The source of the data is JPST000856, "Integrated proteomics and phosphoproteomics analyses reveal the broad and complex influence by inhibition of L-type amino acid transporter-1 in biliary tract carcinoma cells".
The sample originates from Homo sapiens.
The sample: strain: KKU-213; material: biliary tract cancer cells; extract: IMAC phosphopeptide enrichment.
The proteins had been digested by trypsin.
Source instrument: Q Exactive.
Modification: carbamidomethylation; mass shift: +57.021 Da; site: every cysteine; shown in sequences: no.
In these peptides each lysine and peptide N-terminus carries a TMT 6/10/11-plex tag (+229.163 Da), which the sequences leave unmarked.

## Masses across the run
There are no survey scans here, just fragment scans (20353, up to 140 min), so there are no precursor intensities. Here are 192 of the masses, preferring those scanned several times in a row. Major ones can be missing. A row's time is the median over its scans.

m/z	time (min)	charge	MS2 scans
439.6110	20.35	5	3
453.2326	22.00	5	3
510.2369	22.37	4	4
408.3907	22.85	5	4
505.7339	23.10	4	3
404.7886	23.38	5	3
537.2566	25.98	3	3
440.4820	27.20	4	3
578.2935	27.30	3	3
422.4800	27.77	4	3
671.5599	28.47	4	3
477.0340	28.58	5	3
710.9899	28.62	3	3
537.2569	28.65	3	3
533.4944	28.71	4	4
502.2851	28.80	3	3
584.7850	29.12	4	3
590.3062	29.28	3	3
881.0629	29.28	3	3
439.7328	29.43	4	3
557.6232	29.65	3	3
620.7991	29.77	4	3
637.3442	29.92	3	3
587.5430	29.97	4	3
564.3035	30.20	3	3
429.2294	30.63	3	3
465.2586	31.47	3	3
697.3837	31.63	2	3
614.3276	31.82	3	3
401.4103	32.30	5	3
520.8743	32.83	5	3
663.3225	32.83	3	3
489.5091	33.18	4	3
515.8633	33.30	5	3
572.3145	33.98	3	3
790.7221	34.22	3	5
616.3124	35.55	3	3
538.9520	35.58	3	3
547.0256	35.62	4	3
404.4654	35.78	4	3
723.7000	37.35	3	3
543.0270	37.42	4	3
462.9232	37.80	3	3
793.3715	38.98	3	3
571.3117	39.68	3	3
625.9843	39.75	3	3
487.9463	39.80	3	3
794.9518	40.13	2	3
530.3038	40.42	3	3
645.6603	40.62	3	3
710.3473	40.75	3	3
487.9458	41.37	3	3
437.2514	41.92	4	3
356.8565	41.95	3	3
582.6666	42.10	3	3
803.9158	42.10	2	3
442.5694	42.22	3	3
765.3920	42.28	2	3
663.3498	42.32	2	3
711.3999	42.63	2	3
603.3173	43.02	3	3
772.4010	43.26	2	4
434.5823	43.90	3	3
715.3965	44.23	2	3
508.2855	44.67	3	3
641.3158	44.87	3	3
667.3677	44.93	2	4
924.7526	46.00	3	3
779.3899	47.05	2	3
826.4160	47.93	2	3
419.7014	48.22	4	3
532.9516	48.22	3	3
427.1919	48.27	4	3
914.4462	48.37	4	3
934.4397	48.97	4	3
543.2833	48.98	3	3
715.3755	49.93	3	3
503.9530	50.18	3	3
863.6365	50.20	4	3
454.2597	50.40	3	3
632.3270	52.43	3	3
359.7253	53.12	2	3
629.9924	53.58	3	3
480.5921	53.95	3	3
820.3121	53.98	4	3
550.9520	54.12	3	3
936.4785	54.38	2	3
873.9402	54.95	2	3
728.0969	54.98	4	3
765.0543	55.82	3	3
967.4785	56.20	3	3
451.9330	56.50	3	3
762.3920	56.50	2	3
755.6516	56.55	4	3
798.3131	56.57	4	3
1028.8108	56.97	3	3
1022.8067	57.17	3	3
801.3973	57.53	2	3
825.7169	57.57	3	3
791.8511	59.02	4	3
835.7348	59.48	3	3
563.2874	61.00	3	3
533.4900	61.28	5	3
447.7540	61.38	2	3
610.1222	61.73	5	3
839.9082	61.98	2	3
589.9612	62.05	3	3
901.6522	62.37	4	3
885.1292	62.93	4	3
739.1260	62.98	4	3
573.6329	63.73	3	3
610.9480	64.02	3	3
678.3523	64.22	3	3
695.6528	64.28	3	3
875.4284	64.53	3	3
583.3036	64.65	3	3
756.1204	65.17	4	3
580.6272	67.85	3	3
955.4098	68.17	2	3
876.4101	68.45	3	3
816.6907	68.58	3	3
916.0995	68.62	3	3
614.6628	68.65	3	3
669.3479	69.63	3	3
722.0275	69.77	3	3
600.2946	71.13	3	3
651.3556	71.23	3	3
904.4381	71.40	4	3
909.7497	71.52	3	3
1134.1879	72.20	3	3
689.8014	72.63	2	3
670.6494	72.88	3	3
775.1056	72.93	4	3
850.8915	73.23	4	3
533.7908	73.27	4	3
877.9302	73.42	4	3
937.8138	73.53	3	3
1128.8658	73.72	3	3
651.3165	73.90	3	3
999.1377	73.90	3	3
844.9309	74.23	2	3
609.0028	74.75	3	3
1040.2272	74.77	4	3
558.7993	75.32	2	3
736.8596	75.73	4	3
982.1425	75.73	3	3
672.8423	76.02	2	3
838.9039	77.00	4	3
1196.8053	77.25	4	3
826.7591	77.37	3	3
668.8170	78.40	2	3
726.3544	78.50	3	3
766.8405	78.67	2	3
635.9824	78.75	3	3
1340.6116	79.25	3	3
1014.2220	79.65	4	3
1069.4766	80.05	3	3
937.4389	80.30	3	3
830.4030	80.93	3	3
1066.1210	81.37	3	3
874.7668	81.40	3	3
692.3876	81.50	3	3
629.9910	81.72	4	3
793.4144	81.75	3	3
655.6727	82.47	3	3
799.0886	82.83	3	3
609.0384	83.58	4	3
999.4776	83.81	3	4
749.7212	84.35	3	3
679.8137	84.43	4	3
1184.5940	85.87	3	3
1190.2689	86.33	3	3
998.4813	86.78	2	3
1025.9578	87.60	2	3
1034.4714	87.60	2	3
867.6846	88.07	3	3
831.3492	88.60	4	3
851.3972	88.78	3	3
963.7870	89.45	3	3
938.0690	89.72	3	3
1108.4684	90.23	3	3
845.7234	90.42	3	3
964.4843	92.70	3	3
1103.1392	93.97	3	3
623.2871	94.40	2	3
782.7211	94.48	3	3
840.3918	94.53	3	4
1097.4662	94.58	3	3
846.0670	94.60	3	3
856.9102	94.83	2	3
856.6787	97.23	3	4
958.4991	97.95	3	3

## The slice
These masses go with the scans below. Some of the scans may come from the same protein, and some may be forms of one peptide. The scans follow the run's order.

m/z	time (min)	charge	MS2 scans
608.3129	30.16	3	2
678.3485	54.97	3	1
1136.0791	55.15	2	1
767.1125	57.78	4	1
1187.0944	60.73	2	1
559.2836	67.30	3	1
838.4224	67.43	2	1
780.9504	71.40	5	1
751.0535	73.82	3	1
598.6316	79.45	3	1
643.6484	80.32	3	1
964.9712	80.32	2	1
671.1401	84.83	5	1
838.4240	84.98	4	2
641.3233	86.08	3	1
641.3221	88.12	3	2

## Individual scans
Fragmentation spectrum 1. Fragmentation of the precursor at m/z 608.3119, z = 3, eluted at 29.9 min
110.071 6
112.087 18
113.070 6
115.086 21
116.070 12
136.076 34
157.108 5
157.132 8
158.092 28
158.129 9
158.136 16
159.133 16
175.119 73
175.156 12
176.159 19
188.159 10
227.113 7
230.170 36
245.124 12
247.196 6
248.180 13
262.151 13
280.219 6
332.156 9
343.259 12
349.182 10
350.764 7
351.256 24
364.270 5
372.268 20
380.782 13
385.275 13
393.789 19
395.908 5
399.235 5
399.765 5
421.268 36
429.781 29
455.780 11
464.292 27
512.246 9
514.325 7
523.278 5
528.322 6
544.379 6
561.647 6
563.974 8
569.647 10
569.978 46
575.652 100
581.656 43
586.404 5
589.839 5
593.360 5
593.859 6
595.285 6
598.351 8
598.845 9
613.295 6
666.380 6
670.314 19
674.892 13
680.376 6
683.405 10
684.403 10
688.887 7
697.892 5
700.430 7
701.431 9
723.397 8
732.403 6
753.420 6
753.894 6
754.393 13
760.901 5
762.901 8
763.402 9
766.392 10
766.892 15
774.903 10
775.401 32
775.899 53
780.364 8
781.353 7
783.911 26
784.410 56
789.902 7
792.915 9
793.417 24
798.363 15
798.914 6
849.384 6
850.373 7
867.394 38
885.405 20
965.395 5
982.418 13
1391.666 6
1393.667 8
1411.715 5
Annotation:
mz,ion
112.087,immonium R-NH3
136.076,immonium Y
157.108,y1-H2O
158.092,y1-NH3
175.119,y1
230.170,tag ion
245.124,y2-NH3
262.151,y2
332.156,y3-NH3
349.182,y3
372.268,b2 2+
421.268,b3-NH3 2+
429.781,b3 2+
464.292,b4-H3PO4 2+
512.246,y4
528.322,b5-H3PO4 2+
575.652,precursor-H3PO4 3+
595.285,y5-H2O
613.295,y5
670.314,y6
688.887,b8-H3PO4 2+
732.403,b9-H3PO4 2+
780.364,y7-H2O
781.353,y7-NH3
867.394,y8-H3PO4
982.418,y9-H3PO4
Peptide candidates:
  KRDS(+79.97)QGTYSSR [0.99]
Source protein: 182 kDa tankyrase-1-binding protein (TNKS1BP1, Q9C0C2)

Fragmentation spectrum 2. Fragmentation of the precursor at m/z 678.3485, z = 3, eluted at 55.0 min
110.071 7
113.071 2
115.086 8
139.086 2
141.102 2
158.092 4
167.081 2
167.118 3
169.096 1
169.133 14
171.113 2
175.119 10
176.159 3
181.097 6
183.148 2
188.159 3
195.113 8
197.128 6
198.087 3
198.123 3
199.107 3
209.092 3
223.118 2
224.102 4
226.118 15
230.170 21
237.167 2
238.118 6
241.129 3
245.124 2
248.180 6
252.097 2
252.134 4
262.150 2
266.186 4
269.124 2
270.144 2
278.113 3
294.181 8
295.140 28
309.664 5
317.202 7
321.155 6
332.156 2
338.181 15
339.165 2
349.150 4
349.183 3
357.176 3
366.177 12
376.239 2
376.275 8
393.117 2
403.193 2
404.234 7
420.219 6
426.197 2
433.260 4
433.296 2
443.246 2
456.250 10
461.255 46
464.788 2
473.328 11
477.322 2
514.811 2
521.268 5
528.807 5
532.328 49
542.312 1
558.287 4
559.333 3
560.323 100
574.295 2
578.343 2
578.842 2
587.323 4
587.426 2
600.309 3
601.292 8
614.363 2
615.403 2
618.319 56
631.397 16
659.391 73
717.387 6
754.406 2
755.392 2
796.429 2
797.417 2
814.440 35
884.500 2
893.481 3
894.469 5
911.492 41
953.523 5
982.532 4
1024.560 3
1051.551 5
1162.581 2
Annotation:
mz,ion
141.102,internal AP-CO
158.092,y1-NH3
167.118,internal PP-CO
169.096,internal AP
169.133,internal VP-CO
171.113,internal PT-CO
175.119,y1
181.097,internal PT-H2O
195.113,internal PP
197.128,internal VP
198.123,internal PQ-CO
199.107,internal PT
226.118,internal PQ
230.170,tag ion
245.124,y2-NH3
252.134,y5-H2O 2+
262.150,y2
270.144,internal PTA
294.181,internal PPV
309.664,y6 2+
317.202,b1
332.156,y3-NH3
349.183,y3
357.176,internal PTAS
376.239,a2
393.117,internal PQS(+79.97)
403.193,y4-NH3
404.234,b2
420.219,y4
433.260,a3
443.246,b3-H2O
456.250,y9 2+
461.255,b3
521.268,y5
532.328,a4
542.312,b4-H2O
560.323,b4
600.309,y6-H2O
601.292,y6-NH3
618.319,y6
631.397,a5
659.391,b5
717.387,y7
796.429,y8-H2O
797.417,y8-NH3
814.440,y8
884.500,b7
893.481,y9-H2O
894.469,y9-NH3
911.492,y9
953.523,b8-H3PO4
982.532,y10
1024.560,b9-H3PO4
1051.551,y11-H3PO4
Peptide candidates:
  SSGVVPQS(+79.97)APPVPTASSR [0.99]
Source protein: ETS translocation variant 3 (ETV3, P41162)

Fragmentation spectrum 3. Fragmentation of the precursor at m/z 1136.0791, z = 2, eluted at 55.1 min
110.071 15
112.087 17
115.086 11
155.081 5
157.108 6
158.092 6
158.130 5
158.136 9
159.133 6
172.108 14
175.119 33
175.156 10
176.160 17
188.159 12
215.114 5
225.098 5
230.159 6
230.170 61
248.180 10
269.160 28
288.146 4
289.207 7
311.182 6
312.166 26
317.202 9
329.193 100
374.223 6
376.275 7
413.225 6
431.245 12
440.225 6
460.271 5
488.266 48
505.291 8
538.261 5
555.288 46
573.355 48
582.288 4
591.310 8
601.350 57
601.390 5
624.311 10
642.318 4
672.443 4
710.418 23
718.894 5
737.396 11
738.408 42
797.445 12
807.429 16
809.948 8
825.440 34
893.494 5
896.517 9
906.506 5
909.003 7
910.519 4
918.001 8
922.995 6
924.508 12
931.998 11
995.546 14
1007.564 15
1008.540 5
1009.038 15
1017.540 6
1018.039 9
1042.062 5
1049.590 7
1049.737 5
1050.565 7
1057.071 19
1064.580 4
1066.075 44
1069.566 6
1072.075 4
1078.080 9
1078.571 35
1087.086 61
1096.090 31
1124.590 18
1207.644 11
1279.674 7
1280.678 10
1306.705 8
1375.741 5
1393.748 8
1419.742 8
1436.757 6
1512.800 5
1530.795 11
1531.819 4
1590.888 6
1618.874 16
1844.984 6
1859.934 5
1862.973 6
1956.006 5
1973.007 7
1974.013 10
Annotation:
mz,ion
110.071,immonium H
112.087,immonium R-NH3
155.081,internal PG
157.108,y1-H2O
158.092,y1-NH3
175.119,y1
215.114,y2-NH3
225.098,internal HS
230.170,tag ion
289.207,a1
311.182,y3-H2O
312.166,y3-NH3
317.202,b1
329.193,y3
374.223,b2
431.245,b3
440.225,y4-H2O
460.271,a4
488.266,b4
538.261,y5-NH3
555.288,y5
573.355,a5
591.310,b11 2+
601.350,b5
624.311,y6-H3PO4
710.418,a6
718.894,b13 2+
737.396,y7-H3PO4
738.408,b6
797.445,a7
807.429,b7-H2O
809.948,b15-H3PO4 2+
825.440,b7
893.494,y8-H3PO4
896.517,a8
906.506,b8-H2O
922.995,b17-H3PO4 2+
924.508,b8
995.546,b9
1049.590,y10-H3PO4
1087.086,precursor-H3PO4 2+
1124.590,b10
1280.678,b12
1419.742,b13-NH3
1618.874,b15-H3PO4
1844.984,b17-H3PO4
Peptide candidates:
  SGGGLHSVAEGVRLS(+79.97)PEPGR [0.99]
Source protein: Box C/D snoRNA protein 1 (ZNHIT6, Q9NWK9)

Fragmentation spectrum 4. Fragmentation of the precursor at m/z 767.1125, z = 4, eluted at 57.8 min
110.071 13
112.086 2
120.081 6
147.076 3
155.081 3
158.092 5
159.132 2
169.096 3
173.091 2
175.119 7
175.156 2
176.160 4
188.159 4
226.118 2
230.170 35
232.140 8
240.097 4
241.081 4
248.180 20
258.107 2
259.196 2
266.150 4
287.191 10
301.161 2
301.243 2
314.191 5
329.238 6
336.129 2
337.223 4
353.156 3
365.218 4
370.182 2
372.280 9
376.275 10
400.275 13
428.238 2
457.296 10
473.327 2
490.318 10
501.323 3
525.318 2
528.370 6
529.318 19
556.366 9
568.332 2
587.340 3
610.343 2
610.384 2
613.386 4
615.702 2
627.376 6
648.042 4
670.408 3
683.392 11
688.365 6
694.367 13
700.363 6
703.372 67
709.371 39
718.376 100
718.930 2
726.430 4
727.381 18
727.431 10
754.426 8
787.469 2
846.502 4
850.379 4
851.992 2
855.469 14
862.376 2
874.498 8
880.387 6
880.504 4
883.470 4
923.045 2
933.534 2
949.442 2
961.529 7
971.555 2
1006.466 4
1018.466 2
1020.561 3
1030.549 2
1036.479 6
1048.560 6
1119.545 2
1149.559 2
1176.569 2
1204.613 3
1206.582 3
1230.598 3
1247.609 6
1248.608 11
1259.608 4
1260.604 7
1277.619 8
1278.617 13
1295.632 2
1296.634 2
Annotation: none made
Peptide candidates: not identified

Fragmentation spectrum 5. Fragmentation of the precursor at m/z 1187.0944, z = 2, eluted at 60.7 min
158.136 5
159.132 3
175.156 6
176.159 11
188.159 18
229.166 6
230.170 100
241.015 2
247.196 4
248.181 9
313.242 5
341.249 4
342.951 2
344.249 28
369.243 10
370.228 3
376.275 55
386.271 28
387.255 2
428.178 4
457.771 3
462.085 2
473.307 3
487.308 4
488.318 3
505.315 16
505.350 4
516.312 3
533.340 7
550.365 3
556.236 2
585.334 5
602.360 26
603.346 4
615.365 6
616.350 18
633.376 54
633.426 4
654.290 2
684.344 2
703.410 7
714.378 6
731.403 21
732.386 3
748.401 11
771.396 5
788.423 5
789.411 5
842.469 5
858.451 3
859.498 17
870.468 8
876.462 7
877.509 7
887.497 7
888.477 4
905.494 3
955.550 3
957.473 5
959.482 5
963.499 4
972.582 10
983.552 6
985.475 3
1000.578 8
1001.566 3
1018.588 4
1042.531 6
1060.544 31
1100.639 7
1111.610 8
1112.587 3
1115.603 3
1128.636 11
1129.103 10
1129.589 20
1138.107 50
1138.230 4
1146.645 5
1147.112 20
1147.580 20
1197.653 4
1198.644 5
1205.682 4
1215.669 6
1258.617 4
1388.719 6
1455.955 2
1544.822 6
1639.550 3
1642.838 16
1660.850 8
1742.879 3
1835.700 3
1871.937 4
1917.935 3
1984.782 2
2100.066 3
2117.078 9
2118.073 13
Annotation:
mz,ion
230.170,tag ion
376.275,y1
386.271,b1
428.178,internal PSQD
487.308,y2-H2O
505.315,y2
505.350,a2
516.312,b2-NH3
533.340,b2
556.236,internal PSQDQ
602.360,b3-H2O
603.346,b3-NH3
615.365,y3-H2O
616.350,y3-NH3
633.376,y3
731.403,b4-H2O
732.386,b4-NH3
748.401,y4
788.423,b5-H2O
789.411,b5-NH3
858.451,y5-H2O
876.462,y5
877.509,a6
887.497,b6-H2O
888.477,b6-NH3
905.494,b6
963.499,y6
1000.578,b7-H2O
1001.566,b7-NH3
1018.588,b7
1042.531,y7-H2O
1060.544,y7
1128.636,b8-H2O
1138.107,precursor-H3PO4 2+
1146.645,b8
1215.669,b9-H3PO4
1642.838,b13-H3PO4
1742.879,y14-H3PO4
Peptide candidates:
  RFSEGVLQS(+79.97)PSQDQEK [0.85]
  RFS(+79.97)EGVLQSPSQDQEK [0.15]
Too few site-determining ions to place the modification firmly.
Source protein: 182 kDa tankyrase-1-binding protein (TNKS1BP1, Q9C0C2)

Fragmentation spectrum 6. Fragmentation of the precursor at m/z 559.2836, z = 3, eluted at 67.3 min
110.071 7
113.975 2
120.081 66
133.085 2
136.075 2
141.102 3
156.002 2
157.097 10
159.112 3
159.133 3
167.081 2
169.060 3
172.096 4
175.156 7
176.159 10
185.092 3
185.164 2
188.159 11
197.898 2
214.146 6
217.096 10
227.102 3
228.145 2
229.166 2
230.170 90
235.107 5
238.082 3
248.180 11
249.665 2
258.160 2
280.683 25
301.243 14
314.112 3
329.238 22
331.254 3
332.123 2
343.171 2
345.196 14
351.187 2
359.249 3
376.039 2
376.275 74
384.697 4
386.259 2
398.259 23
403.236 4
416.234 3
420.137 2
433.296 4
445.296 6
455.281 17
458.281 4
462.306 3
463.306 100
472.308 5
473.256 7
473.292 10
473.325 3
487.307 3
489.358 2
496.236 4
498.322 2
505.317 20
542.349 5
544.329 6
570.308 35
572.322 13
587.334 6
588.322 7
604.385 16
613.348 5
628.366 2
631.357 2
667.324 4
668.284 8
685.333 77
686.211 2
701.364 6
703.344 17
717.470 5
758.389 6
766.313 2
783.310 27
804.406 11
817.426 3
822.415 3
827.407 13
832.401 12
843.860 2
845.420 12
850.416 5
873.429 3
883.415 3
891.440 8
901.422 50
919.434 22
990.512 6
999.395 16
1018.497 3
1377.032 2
Annotation:
mz,ion
120.081,immonium F
157.097,internal PS-CO
167.081,internal PS-H2O
185.092,internal PS
217.096,internal FS-H2O
230.170,tag ion
235.107,internal FS
280.683,y3 2+
301.243,a1
329.238,b1
359.249,y1-NH3
376.275,y1
398.259,b2-H3PO4
445.296,y2-H2O
455.281,b3-H3PO4
463.306,y2
496.236,b2
542.349,y3-H2O
570.308,b4-H3PO4
668.284,b4
685.333,b5-H3PO4
783.310,b5
832.401,b6-H3PO4
919.434,b7-H3PO4
999.395,b7-H2O
1018.497,b8-H3PO4
Peptide candidates:
  VS(+79.97)GDDFSVPSK [0.99]
Source protein: Transcription termination factor 1 (TTF1, Q15361)

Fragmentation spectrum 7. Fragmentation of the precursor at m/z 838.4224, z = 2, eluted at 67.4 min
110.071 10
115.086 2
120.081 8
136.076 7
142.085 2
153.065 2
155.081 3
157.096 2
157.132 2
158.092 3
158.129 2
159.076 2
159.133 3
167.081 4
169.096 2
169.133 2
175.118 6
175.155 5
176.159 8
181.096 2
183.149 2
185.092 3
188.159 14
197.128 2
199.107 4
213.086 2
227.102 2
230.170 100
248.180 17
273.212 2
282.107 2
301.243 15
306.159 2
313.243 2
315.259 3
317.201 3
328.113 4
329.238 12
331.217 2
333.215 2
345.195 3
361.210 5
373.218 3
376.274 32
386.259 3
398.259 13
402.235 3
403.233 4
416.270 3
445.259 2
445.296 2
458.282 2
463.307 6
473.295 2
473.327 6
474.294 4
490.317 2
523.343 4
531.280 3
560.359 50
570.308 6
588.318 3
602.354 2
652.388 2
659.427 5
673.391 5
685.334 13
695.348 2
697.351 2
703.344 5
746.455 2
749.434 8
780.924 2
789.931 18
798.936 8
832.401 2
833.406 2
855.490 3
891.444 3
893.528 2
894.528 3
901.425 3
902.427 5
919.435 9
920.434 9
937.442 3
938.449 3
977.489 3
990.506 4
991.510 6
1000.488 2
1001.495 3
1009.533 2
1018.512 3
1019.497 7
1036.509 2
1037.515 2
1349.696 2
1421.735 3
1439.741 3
Same neutral mass as scan 6, in a different charge state and at about the same time. Recurring here: scan 6's b1, y1 and y2.
Annotation:
mz,ion
120.081,immonium F
230.170,tag ion
301.243,a1
329.238,b1
376.274,y1
398.259,b2-H3PO4
445.296,y2-H2O
463.307,y2
560.359,y3
570.308,b4-H3PO4
659.427,y4
685.334,b5-H3PO4
746.455,y5
832.401,b6-H3PO4
833.406,b6-H3PO4 13C
893.528,y6
919.435,b7-H3PO4
920.434,b7-H3PO4 13C
Peptide candidates:
  VS(+79.97)GDDFSVPSK [0.90]
  VSGDDFS(+79.97)VPSK [0.10]
Too few site-determining ions to place the modification firmly.
Source protein: Transcription termination factor 1 (TTF1, Q15361)

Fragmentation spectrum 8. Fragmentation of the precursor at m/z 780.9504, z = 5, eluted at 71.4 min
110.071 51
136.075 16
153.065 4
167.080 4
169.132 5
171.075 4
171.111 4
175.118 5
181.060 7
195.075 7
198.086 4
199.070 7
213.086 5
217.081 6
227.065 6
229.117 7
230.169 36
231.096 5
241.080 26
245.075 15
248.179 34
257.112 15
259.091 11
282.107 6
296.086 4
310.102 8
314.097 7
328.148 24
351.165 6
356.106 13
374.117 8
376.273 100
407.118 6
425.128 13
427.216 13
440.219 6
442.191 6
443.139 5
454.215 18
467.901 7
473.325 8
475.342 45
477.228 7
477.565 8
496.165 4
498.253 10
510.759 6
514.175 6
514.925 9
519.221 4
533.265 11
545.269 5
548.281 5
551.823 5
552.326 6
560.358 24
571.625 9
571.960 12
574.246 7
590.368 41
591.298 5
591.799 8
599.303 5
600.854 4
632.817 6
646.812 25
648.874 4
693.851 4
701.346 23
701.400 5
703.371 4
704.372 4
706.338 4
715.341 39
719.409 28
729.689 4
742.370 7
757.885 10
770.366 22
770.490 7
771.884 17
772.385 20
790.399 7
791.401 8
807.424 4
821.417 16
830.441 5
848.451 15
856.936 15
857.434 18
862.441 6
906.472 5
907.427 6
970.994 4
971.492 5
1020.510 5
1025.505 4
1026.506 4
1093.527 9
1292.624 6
Annotation: none made
Peptide candidates: not identified

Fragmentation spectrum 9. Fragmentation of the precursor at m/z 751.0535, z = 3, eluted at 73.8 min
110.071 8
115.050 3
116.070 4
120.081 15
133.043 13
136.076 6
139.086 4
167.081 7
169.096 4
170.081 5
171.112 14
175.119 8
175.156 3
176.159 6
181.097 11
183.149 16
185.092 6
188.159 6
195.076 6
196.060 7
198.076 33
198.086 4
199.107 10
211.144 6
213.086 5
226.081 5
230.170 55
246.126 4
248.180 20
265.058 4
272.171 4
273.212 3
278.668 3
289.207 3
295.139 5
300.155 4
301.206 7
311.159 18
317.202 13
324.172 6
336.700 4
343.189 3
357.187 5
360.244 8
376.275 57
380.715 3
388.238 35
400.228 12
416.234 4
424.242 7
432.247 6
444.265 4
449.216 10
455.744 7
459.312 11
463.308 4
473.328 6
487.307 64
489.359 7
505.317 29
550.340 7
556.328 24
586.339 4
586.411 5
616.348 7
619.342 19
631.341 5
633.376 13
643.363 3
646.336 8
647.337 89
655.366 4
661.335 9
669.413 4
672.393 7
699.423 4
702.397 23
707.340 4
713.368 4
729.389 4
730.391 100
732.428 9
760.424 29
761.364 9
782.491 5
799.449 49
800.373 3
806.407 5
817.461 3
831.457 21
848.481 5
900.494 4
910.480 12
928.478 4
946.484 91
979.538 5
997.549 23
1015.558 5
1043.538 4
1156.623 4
Annotation:
mz,ion
133.043,immonium C(cam)
171.112,internal AV
181.097,internal PT-H2O
183.149,internal PL-CO
185.092,internal DP-CO
199.107,internal PT
211.144,internal PL
213.086,internal DP
230.170,tag ion
265.058,internal PS(+79.97)
289.207,a1
300.155,internal IAD
317.202,b1
360.244,a2
376.275,y1
388.238,b2
400.228,y5-H3PO4 2+
449.216,y5 2+
459.312,a3
487.307,b3
505.317,y2
616.348,y3-NH3
619.342,a4
633.376,y3
647.337,b4
702.397,y4-H3PO4
732.428,a5
760.424,b5
799.449,y5-H3PO4
800.373,y4
831.457,b6
900.494,y6-H3PO4
928.478,b7-H2O
946.484,b7
997.549,y7-H3PO4
1043.538,b8
1156.623,b9
Peptide candidates:
  SAVCIADPLPTPS(+79.97)QEK [0.99]
Source protein: Ribonucleases P/MRP protein subunit POP1 (POP1, Q99575)

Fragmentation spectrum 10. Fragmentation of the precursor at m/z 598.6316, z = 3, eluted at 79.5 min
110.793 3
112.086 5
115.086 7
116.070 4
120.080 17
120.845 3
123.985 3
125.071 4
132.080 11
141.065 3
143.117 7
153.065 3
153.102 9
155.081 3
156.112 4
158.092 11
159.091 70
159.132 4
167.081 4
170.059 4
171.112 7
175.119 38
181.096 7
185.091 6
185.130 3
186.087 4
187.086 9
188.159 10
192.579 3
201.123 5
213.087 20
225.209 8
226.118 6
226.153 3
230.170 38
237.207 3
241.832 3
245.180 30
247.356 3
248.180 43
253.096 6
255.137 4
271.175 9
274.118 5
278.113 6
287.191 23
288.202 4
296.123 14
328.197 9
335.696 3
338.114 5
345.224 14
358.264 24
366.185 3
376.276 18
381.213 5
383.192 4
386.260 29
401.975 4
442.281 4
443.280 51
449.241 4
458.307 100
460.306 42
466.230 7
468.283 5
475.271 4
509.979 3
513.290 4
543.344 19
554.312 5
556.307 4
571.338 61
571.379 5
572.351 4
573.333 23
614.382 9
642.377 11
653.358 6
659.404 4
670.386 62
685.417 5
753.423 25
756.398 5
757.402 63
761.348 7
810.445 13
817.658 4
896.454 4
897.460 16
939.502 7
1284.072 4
Annotation:
mz,ion
112.086,immonium R-NH3
143.117,internal LG-CO
158.092,y1-NH3
159.091,immonium W
171.112,internal LG
175.119,y1
185.091,internal PD-CO
186.087,internal GQ
213.087,internal PD
230.170,tag ion
271.175,y2-NH3
287.191,b1
288.202,y2
328.197,y3-NH3
335.696,y6 2+
345.224,y3
358.264,a2
383.192,internal PDLG
386.260,b2
443.280,b3
458.307,y4
543.344,a4
554.312,b4-NH3
556.307,y5-NH3
571.338,b4
573.333,y5
614.382,a5
642.377,b5
653.358,y6-NH3
670.386,y6
753.423,y7-H3PO4
757.402,b6
939.502,y8-H3PO4
Peptide candidates:
  GVGQADWT(+79.97)PDLGLR [0.99]
Source protein: 182 kDa tankyrase-1-binding protein (TNKS1BP1, Q9C0C2)

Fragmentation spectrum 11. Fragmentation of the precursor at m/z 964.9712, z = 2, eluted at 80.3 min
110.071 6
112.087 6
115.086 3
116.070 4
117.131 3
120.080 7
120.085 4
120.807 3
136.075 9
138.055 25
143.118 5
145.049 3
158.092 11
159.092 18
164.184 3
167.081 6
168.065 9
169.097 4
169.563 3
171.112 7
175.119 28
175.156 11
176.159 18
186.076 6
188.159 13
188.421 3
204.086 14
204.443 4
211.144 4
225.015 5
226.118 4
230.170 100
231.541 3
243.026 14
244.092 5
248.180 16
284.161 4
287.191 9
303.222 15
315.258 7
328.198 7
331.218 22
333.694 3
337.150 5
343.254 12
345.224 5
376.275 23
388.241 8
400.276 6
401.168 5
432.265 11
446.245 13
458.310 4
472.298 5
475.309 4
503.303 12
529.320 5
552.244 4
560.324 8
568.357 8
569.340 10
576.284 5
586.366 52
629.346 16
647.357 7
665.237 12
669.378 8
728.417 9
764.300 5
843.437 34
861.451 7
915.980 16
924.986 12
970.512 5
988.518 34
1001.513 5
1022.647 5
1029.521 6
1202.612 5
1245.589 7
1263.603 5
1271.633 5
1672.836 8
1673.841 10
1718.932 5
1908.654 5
Annotation:
mz,ion
112.087,immonium R-NH3
158.092,y1-NH3
159.092,immonium W
175.119,y1
230.170,tag ion
303.222,a1
328.198,y3-NH3
331.218,b1
345.224,y3
432.265,b2
458.310,y4
475.309,a3
503.303,b3
560.324,b4
569.340,y5-NH3
586.366,y5
629.346,b5-H3PO4
728.417,b6-H3PO4
843.437,b7-H3PO4
915.980,precursor-H3PO4 2+
970.512,y8-H2O
988.518,y8
1029.521,b8-H3PO4
1202.612,y10
1245.589,b10-H3PO4
1271.633,y11-H3PO4
Peptide candidates:
  TTAGS(+79.97)VDWTDQLGLR [0.98]
Source protein: 182 kDa tankyrase-1-binding protein (TNKS1BP1, Q9C0C2)

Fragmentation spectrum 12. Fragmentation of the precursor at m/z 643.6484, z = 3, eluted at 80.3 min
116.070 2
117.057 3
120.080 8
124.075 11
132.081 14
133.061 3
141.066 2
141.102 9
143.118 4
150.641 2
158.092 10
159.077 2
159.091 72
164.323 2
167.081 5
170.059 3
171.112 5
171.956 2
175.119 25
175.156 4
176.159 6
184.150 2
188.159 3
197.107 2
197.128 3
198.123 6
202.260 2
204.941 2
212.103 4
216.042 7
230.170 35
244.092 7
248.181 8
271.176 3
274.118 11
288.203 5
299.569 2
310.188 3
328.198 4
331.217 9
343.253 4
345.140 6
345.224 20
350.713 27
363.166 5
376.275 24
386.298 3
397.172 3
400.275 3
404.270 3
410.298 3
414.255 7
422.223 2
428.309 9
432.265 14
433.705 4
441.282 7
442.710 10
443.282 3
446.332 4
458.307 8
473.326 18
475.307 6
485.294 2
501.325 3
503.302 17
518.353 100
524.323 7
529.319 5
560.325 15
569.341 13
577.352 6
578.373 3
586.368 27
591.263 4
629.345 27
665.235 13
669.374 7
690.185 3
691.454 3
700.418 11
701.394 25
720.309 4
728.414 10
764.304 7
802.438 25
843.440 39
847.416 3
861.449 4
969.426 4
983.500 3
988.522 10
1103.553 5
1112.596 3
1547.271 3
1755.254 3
The same neutral mass as scan 11, in a different charge state and at about the same time. The peaks in common include scan 11's b2, b3, b4, y1, y3, y4, y5 and y8.
Annotation:
mz,ion
143.118,internal LG-CO
158.092,y1-NH3
159.091,immonium W
171.112,internal LG
175.119,y1
230.170,tag ion
244.092,internal DQ
271.176,y2-NH3
288.203,y2
328.198,y3-NH3
331.217,b1
345.140,internal TDQ
345.224,y3
404.270,a2
414.255,b2-H2O
432.265,b2
441.282,y4-NH3
458.307,y4
475.307,a3
485.294,b3-H2O
503.302,b3
560.325,b4
569.341,y5-NH3
586.368,y5
629.345,b5-H3PO4
701.394,y6
728.414,b6-H3PO4
802.438,y7
843.440,b7-H3PO4
988.522,y8
1103.553,y9
Peptide candidates:
  TTAGS(+79.97)VDWTDQLGLR [0.99]
Source protein: 182 kDa tankyrase-1-binding protein (TNKS1BP1, Q9C0C2)

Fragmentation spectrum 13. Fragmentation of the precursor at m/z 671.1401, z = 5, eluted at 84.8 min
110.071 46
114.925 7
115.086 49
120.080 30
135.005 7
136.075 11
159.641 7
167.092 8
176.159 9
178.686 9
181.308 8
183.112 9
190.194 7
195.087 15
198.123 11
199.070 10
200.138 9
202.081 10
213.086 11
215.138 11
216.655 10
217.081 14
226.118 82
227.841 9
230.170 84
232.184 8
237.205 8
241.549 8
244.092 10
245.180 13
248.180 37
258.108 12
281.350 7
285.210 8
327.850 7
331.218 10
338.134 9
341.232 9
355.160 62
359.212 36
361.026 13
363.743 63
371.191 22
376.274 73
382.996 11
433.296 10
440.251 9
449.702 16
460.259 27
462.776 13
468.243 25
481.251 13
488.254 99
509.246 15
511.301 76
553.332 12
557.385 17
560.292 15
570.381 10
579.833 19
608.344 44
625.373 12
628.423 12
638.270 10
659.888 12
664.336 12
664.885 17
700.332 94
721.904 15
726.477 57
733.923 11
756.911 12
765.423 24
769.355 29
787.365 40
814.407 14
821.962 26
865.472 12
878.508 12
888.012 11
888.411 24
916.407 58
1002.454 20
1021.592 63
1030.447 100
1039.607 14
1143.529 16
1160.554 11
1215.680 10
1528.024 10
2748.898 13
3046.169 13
Annotation:
mz,ion
110.071,immonium H
167.092,internal GH-CO
195.087,internal GH
198.123,internal PQ-CO
199.070,internal SE-H2O
202.081,internal SN
213.086,internal PD
217.081,internal SE
226.118,internal PQ
230.170,tag ion
244.092,internal EN
258.108,internal QE
331.218,a1
355.160,internal PQE
359.212,b1
363.743,y4 2+
371.191,internal QEL
376.274,y1
460.259,a2
462.776,y6-H3PO4 2+
468.243,internal IPQE
488.254,b2
511.301,y7-H3PO4 2+
560.292,y7 2+
579.833,y8-H3PO4 2+
608.344,y9-H3PO4 2+
664.885,y10-H3PO4 2+
700.332,b4
721.904,y11-H3PO4 2+
726.477,y4
765.423,y12-H3PO4 2+
769.355,b5-H2O
787.365,b5
814.407,y12 2+
821.962,y13-H3PO4 2+
878.508,y14-H3PO4 2+
888.411,a6
916.407,b6
1002.454,a7
1021.592,y7-H3PO4
1030.447,b7
1143.529,b8
1215.680,y9-H3PO4
Peptide candidates:
  EEPDSENIPQELLSNLGHPES(+79.97)PPRK with an M+1 precursor [0.95]
Source protein: S-phase kinase-associated protein 2 (SKP2, Q13309)

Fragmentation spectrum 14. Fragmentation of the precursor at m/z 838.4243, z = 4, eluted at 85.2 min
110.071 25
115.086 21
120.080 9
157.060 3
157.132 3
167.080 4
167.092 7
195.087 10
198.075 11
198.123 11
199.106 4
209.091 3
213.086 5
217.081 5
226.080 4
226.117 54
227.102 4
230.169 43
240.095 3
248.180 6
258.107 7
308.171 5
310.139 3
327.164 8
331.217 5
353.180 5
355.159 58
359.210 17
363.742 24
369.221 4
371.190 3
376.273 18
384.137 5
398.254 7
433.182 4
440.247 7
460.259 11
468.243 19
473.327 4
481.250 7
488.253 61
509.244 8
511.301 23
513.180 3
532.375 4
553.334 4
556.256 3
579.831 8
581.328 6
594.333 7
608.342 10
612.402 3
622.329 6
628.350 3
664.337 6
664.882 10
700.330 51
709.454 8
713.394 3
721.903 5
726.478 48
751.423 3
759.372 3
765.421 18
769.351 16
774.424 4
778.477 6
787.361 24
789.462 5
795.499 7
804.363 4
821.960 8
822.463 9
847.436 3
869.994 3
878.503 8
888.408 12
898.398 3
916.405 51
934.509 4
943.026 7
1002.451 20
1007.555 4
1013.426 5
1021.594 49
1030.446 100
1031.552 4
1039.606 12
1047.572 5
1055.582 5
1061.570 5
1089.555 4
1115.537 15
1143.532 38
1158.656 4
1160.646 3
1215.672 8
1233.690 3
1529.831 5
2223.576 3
Annotation:
mz,ion
110.071,immonium H
167.092,internal GH-CO
195.087,internal GH
198.123,internal PQ-CO
199.106,internal EP-CO
209.091,internal EP-H2O
213.086,internal PD
217.081,internal SE
226.117,internal PQ
227.102,internal EP
230.169,tag ion
240.095,internal QE-H2O
258.107,internal QE
308.171,internal LGH
331.217,a1
353.180,internal QEL-H2O
355.159,internal PQE
359.210,b1
363.742,y4 2+
371.190,internal QEL
376.273,y1
398.254,y5-H3PO4 2+
460.259,a2
468.243,internal IPQE
488.253,b2
511.301,y7-H3PO4 2+
532.375,y2
579.831,y8-H3PO4 2+
581.328,internal PQELL
608.342,y9-H3PO4 2+
612.402,y3-NH3
664.882,y10-H3PO4 2+
700.330,b4
709.454,y4-NH3
721.903,y11-H3PO4 2+
726.478,y4
759.372,a5
765.421,y12-H3PO4 2+
769.351,b5-H2O
787.361,b5
795.499,y5-H3PO4
821.960,y13-H3PO4 2+
822.463,y13-H3PO4 2+ 13C
878.503,y14-H3PO4 2+
888.408,a6
898.398,b6-H2O
916.405,b6
943.026,y15-H3PO4 2+
1002.451,a7
1013.426,b7-NH3
1021.594,y7-H3PO4
1030.446,b7
1055.582,y17-H3PO4 2+
1115.537,a8
1143.532,b8
1158.656,y8-H3PO4
1215.672,y9-H3PO4
1529.831,y12-H3PO4
Peptide candidates:
  EEPDSENIPQELLSNLGHPES(+79.97)PPRK [0.99]
Source protein: S-phase kinase-associated protein 2 (SKP2, Q13309)

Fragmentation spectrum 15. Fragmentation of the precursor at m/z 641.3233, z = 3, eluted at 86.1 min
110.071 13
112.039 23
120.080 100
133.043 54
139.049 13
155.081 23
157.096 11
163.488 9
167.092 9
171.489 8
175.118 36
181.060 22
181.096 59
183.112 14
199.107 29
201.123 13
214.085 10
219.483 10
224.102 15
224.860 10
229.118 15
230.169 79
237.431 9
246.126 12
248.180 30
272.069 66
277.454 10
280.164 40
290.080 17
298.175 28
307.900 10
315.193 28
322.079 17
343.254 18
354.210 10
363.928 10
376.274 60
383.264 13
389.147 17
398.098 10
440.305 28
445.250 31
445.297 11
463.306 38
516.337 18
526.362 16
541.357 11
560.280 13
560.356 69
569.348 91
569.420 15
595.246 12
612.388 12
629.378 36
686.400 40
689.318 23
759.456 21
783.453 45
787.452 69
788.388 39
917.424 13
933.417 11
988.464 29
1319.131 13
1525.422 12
Annotation:
mz,ion
120.080,immonium F
175.118,y1
230.169,tag ion
440.305,b2
445.250,y4
541.357,a3
560.280,y5
569.348,b3
689.318,y6
759.456,a5
787.452,b5
788.388,y7
917.424,y8
988.464,y9
Peptide candidates:
  PLEAFM(+15.99)AEVEDQAAR [0.99]
Source protein: ATP-dependent RNA helicase DDX42 (DDX42, Q86XP3)

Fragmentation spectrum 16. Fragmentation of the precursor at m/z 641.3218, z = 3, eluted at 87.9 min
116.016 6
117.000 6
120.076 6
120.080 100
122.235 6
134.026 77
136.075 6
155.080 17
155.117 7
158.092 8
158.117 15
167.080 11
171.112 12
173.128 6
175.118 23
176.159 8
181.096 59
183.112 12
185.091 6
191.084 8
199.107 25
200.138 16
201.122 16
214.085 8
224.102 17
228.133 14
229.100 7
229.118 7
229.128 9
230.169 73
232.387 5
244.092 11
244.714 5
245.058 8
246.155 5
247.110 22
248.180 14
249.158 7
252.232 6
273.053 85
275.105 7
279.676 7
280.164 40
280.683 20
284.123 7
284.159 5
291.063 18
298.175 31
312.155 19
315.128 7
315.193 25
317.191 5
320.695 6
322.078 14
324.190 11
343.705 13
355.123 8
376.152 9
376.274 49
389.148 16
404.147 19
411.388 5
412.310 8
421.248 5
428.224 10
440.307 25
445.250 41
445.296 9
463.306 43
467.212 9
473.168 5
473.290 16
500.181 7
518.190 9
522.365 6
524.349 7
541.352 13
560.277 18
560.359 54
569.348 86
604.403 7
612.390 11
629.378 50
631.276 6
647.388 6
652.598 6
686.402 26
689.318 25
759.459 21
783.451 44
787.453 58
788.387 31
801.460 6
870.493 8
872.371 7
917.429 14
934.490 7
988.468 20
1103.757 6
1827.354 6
The same precursor as scan 15, but 2 min later. Shared peaks include scan 15's b5, y1, y4, y5, y6, y7, y8 and y9.
Annotation:
mz,ion
120.080,immonium F
158.092,y1-NH3
175.118,y1
229.128,y2-NH3
230.169,tag ion
246.155,y2
315.128,internal DQA
317.191,y3
412.310,a2
428.224,y4-NH3
440.307,b2
445.250,y4
541.352,a3
560.277,y5
569.348,b3
689.318,y6
759.459,a5
787.453,b5
788.387,y7
870.493,b6-CH4SO
917.429,y8
934.490,b6
988.468,y9
Peptide candidates:
  PLEAFM(+15.99)AEVEDQAAR [0.99]
Source protein: ATP-dependent RNA helicase DDX42 (DDX42, Q86XP3)

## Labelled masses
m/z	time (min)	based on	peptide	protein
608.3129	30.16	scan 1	KRDS(+79.97)QGTYSSR	TNKS1BP1
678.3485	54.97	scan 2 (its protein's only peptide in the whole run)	SSGVVPQS(+79.97)APPVPTASSR	ETV3 (rests on one peptide)
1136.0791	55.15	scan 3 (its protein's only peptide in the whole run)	SGGGLHSVAEGVRLS(+79.97)PEPGR	ZNHIT6 (rests on one peptide)
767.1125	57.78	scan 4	unknown	-
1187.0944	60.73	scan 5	RFSEGVLQS(+79.97)PSQDQEK (site uncertain)	TNKS1BP1
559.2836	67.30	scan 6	VS(+79.97)GDDFSVPSK	TTF1
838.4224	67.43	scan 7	VS(+79.97)GDDFSVPSK (site uncertain)	TTF1
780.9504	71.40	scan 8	unknown	-
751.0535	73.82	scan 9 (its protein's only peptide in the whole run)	SAVCIADPLPTPS(+79.97)QEK	POP1 (rests on one peptide)
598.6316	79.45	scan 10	GVGQADWT(+79.97)PDLGLR	TNKS1BP1
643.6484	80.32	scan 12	TTAGS(+79.97)VDWTDQLGLR	TNKS1BP1
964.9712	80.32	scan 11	TTAGS(+79.97)VDWTDQLGLR	TNKS1BP1
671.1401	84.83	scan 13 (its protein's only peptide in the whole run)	EEPDSENIPQELLSNLGHPES(+79.97)PPRK with an M+1 precursor	SKP2 (rests on one peptide)
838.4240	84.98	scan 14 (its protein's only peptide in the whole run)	EEPDSENIPQELLSNLGHPES(+79.97)PPRK	SKP2 (rests on one peptide)
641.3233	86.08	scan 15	PLEAFM(+15.99)AEVEDQAAR	DDX42
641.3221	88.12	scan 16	PLEAFM(+15.99)AEVEDQAAR	DDX42

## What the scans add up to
- Scans 1, 5, 10, 11 and 12: 4 peptides of 182 kDa tankyrase-1-binding protein (TNKS1BP1, Q9C0C2). These scans cover residues 427-442, 848-858, 1154-1168 and 1275-1288 of its 1729 residues.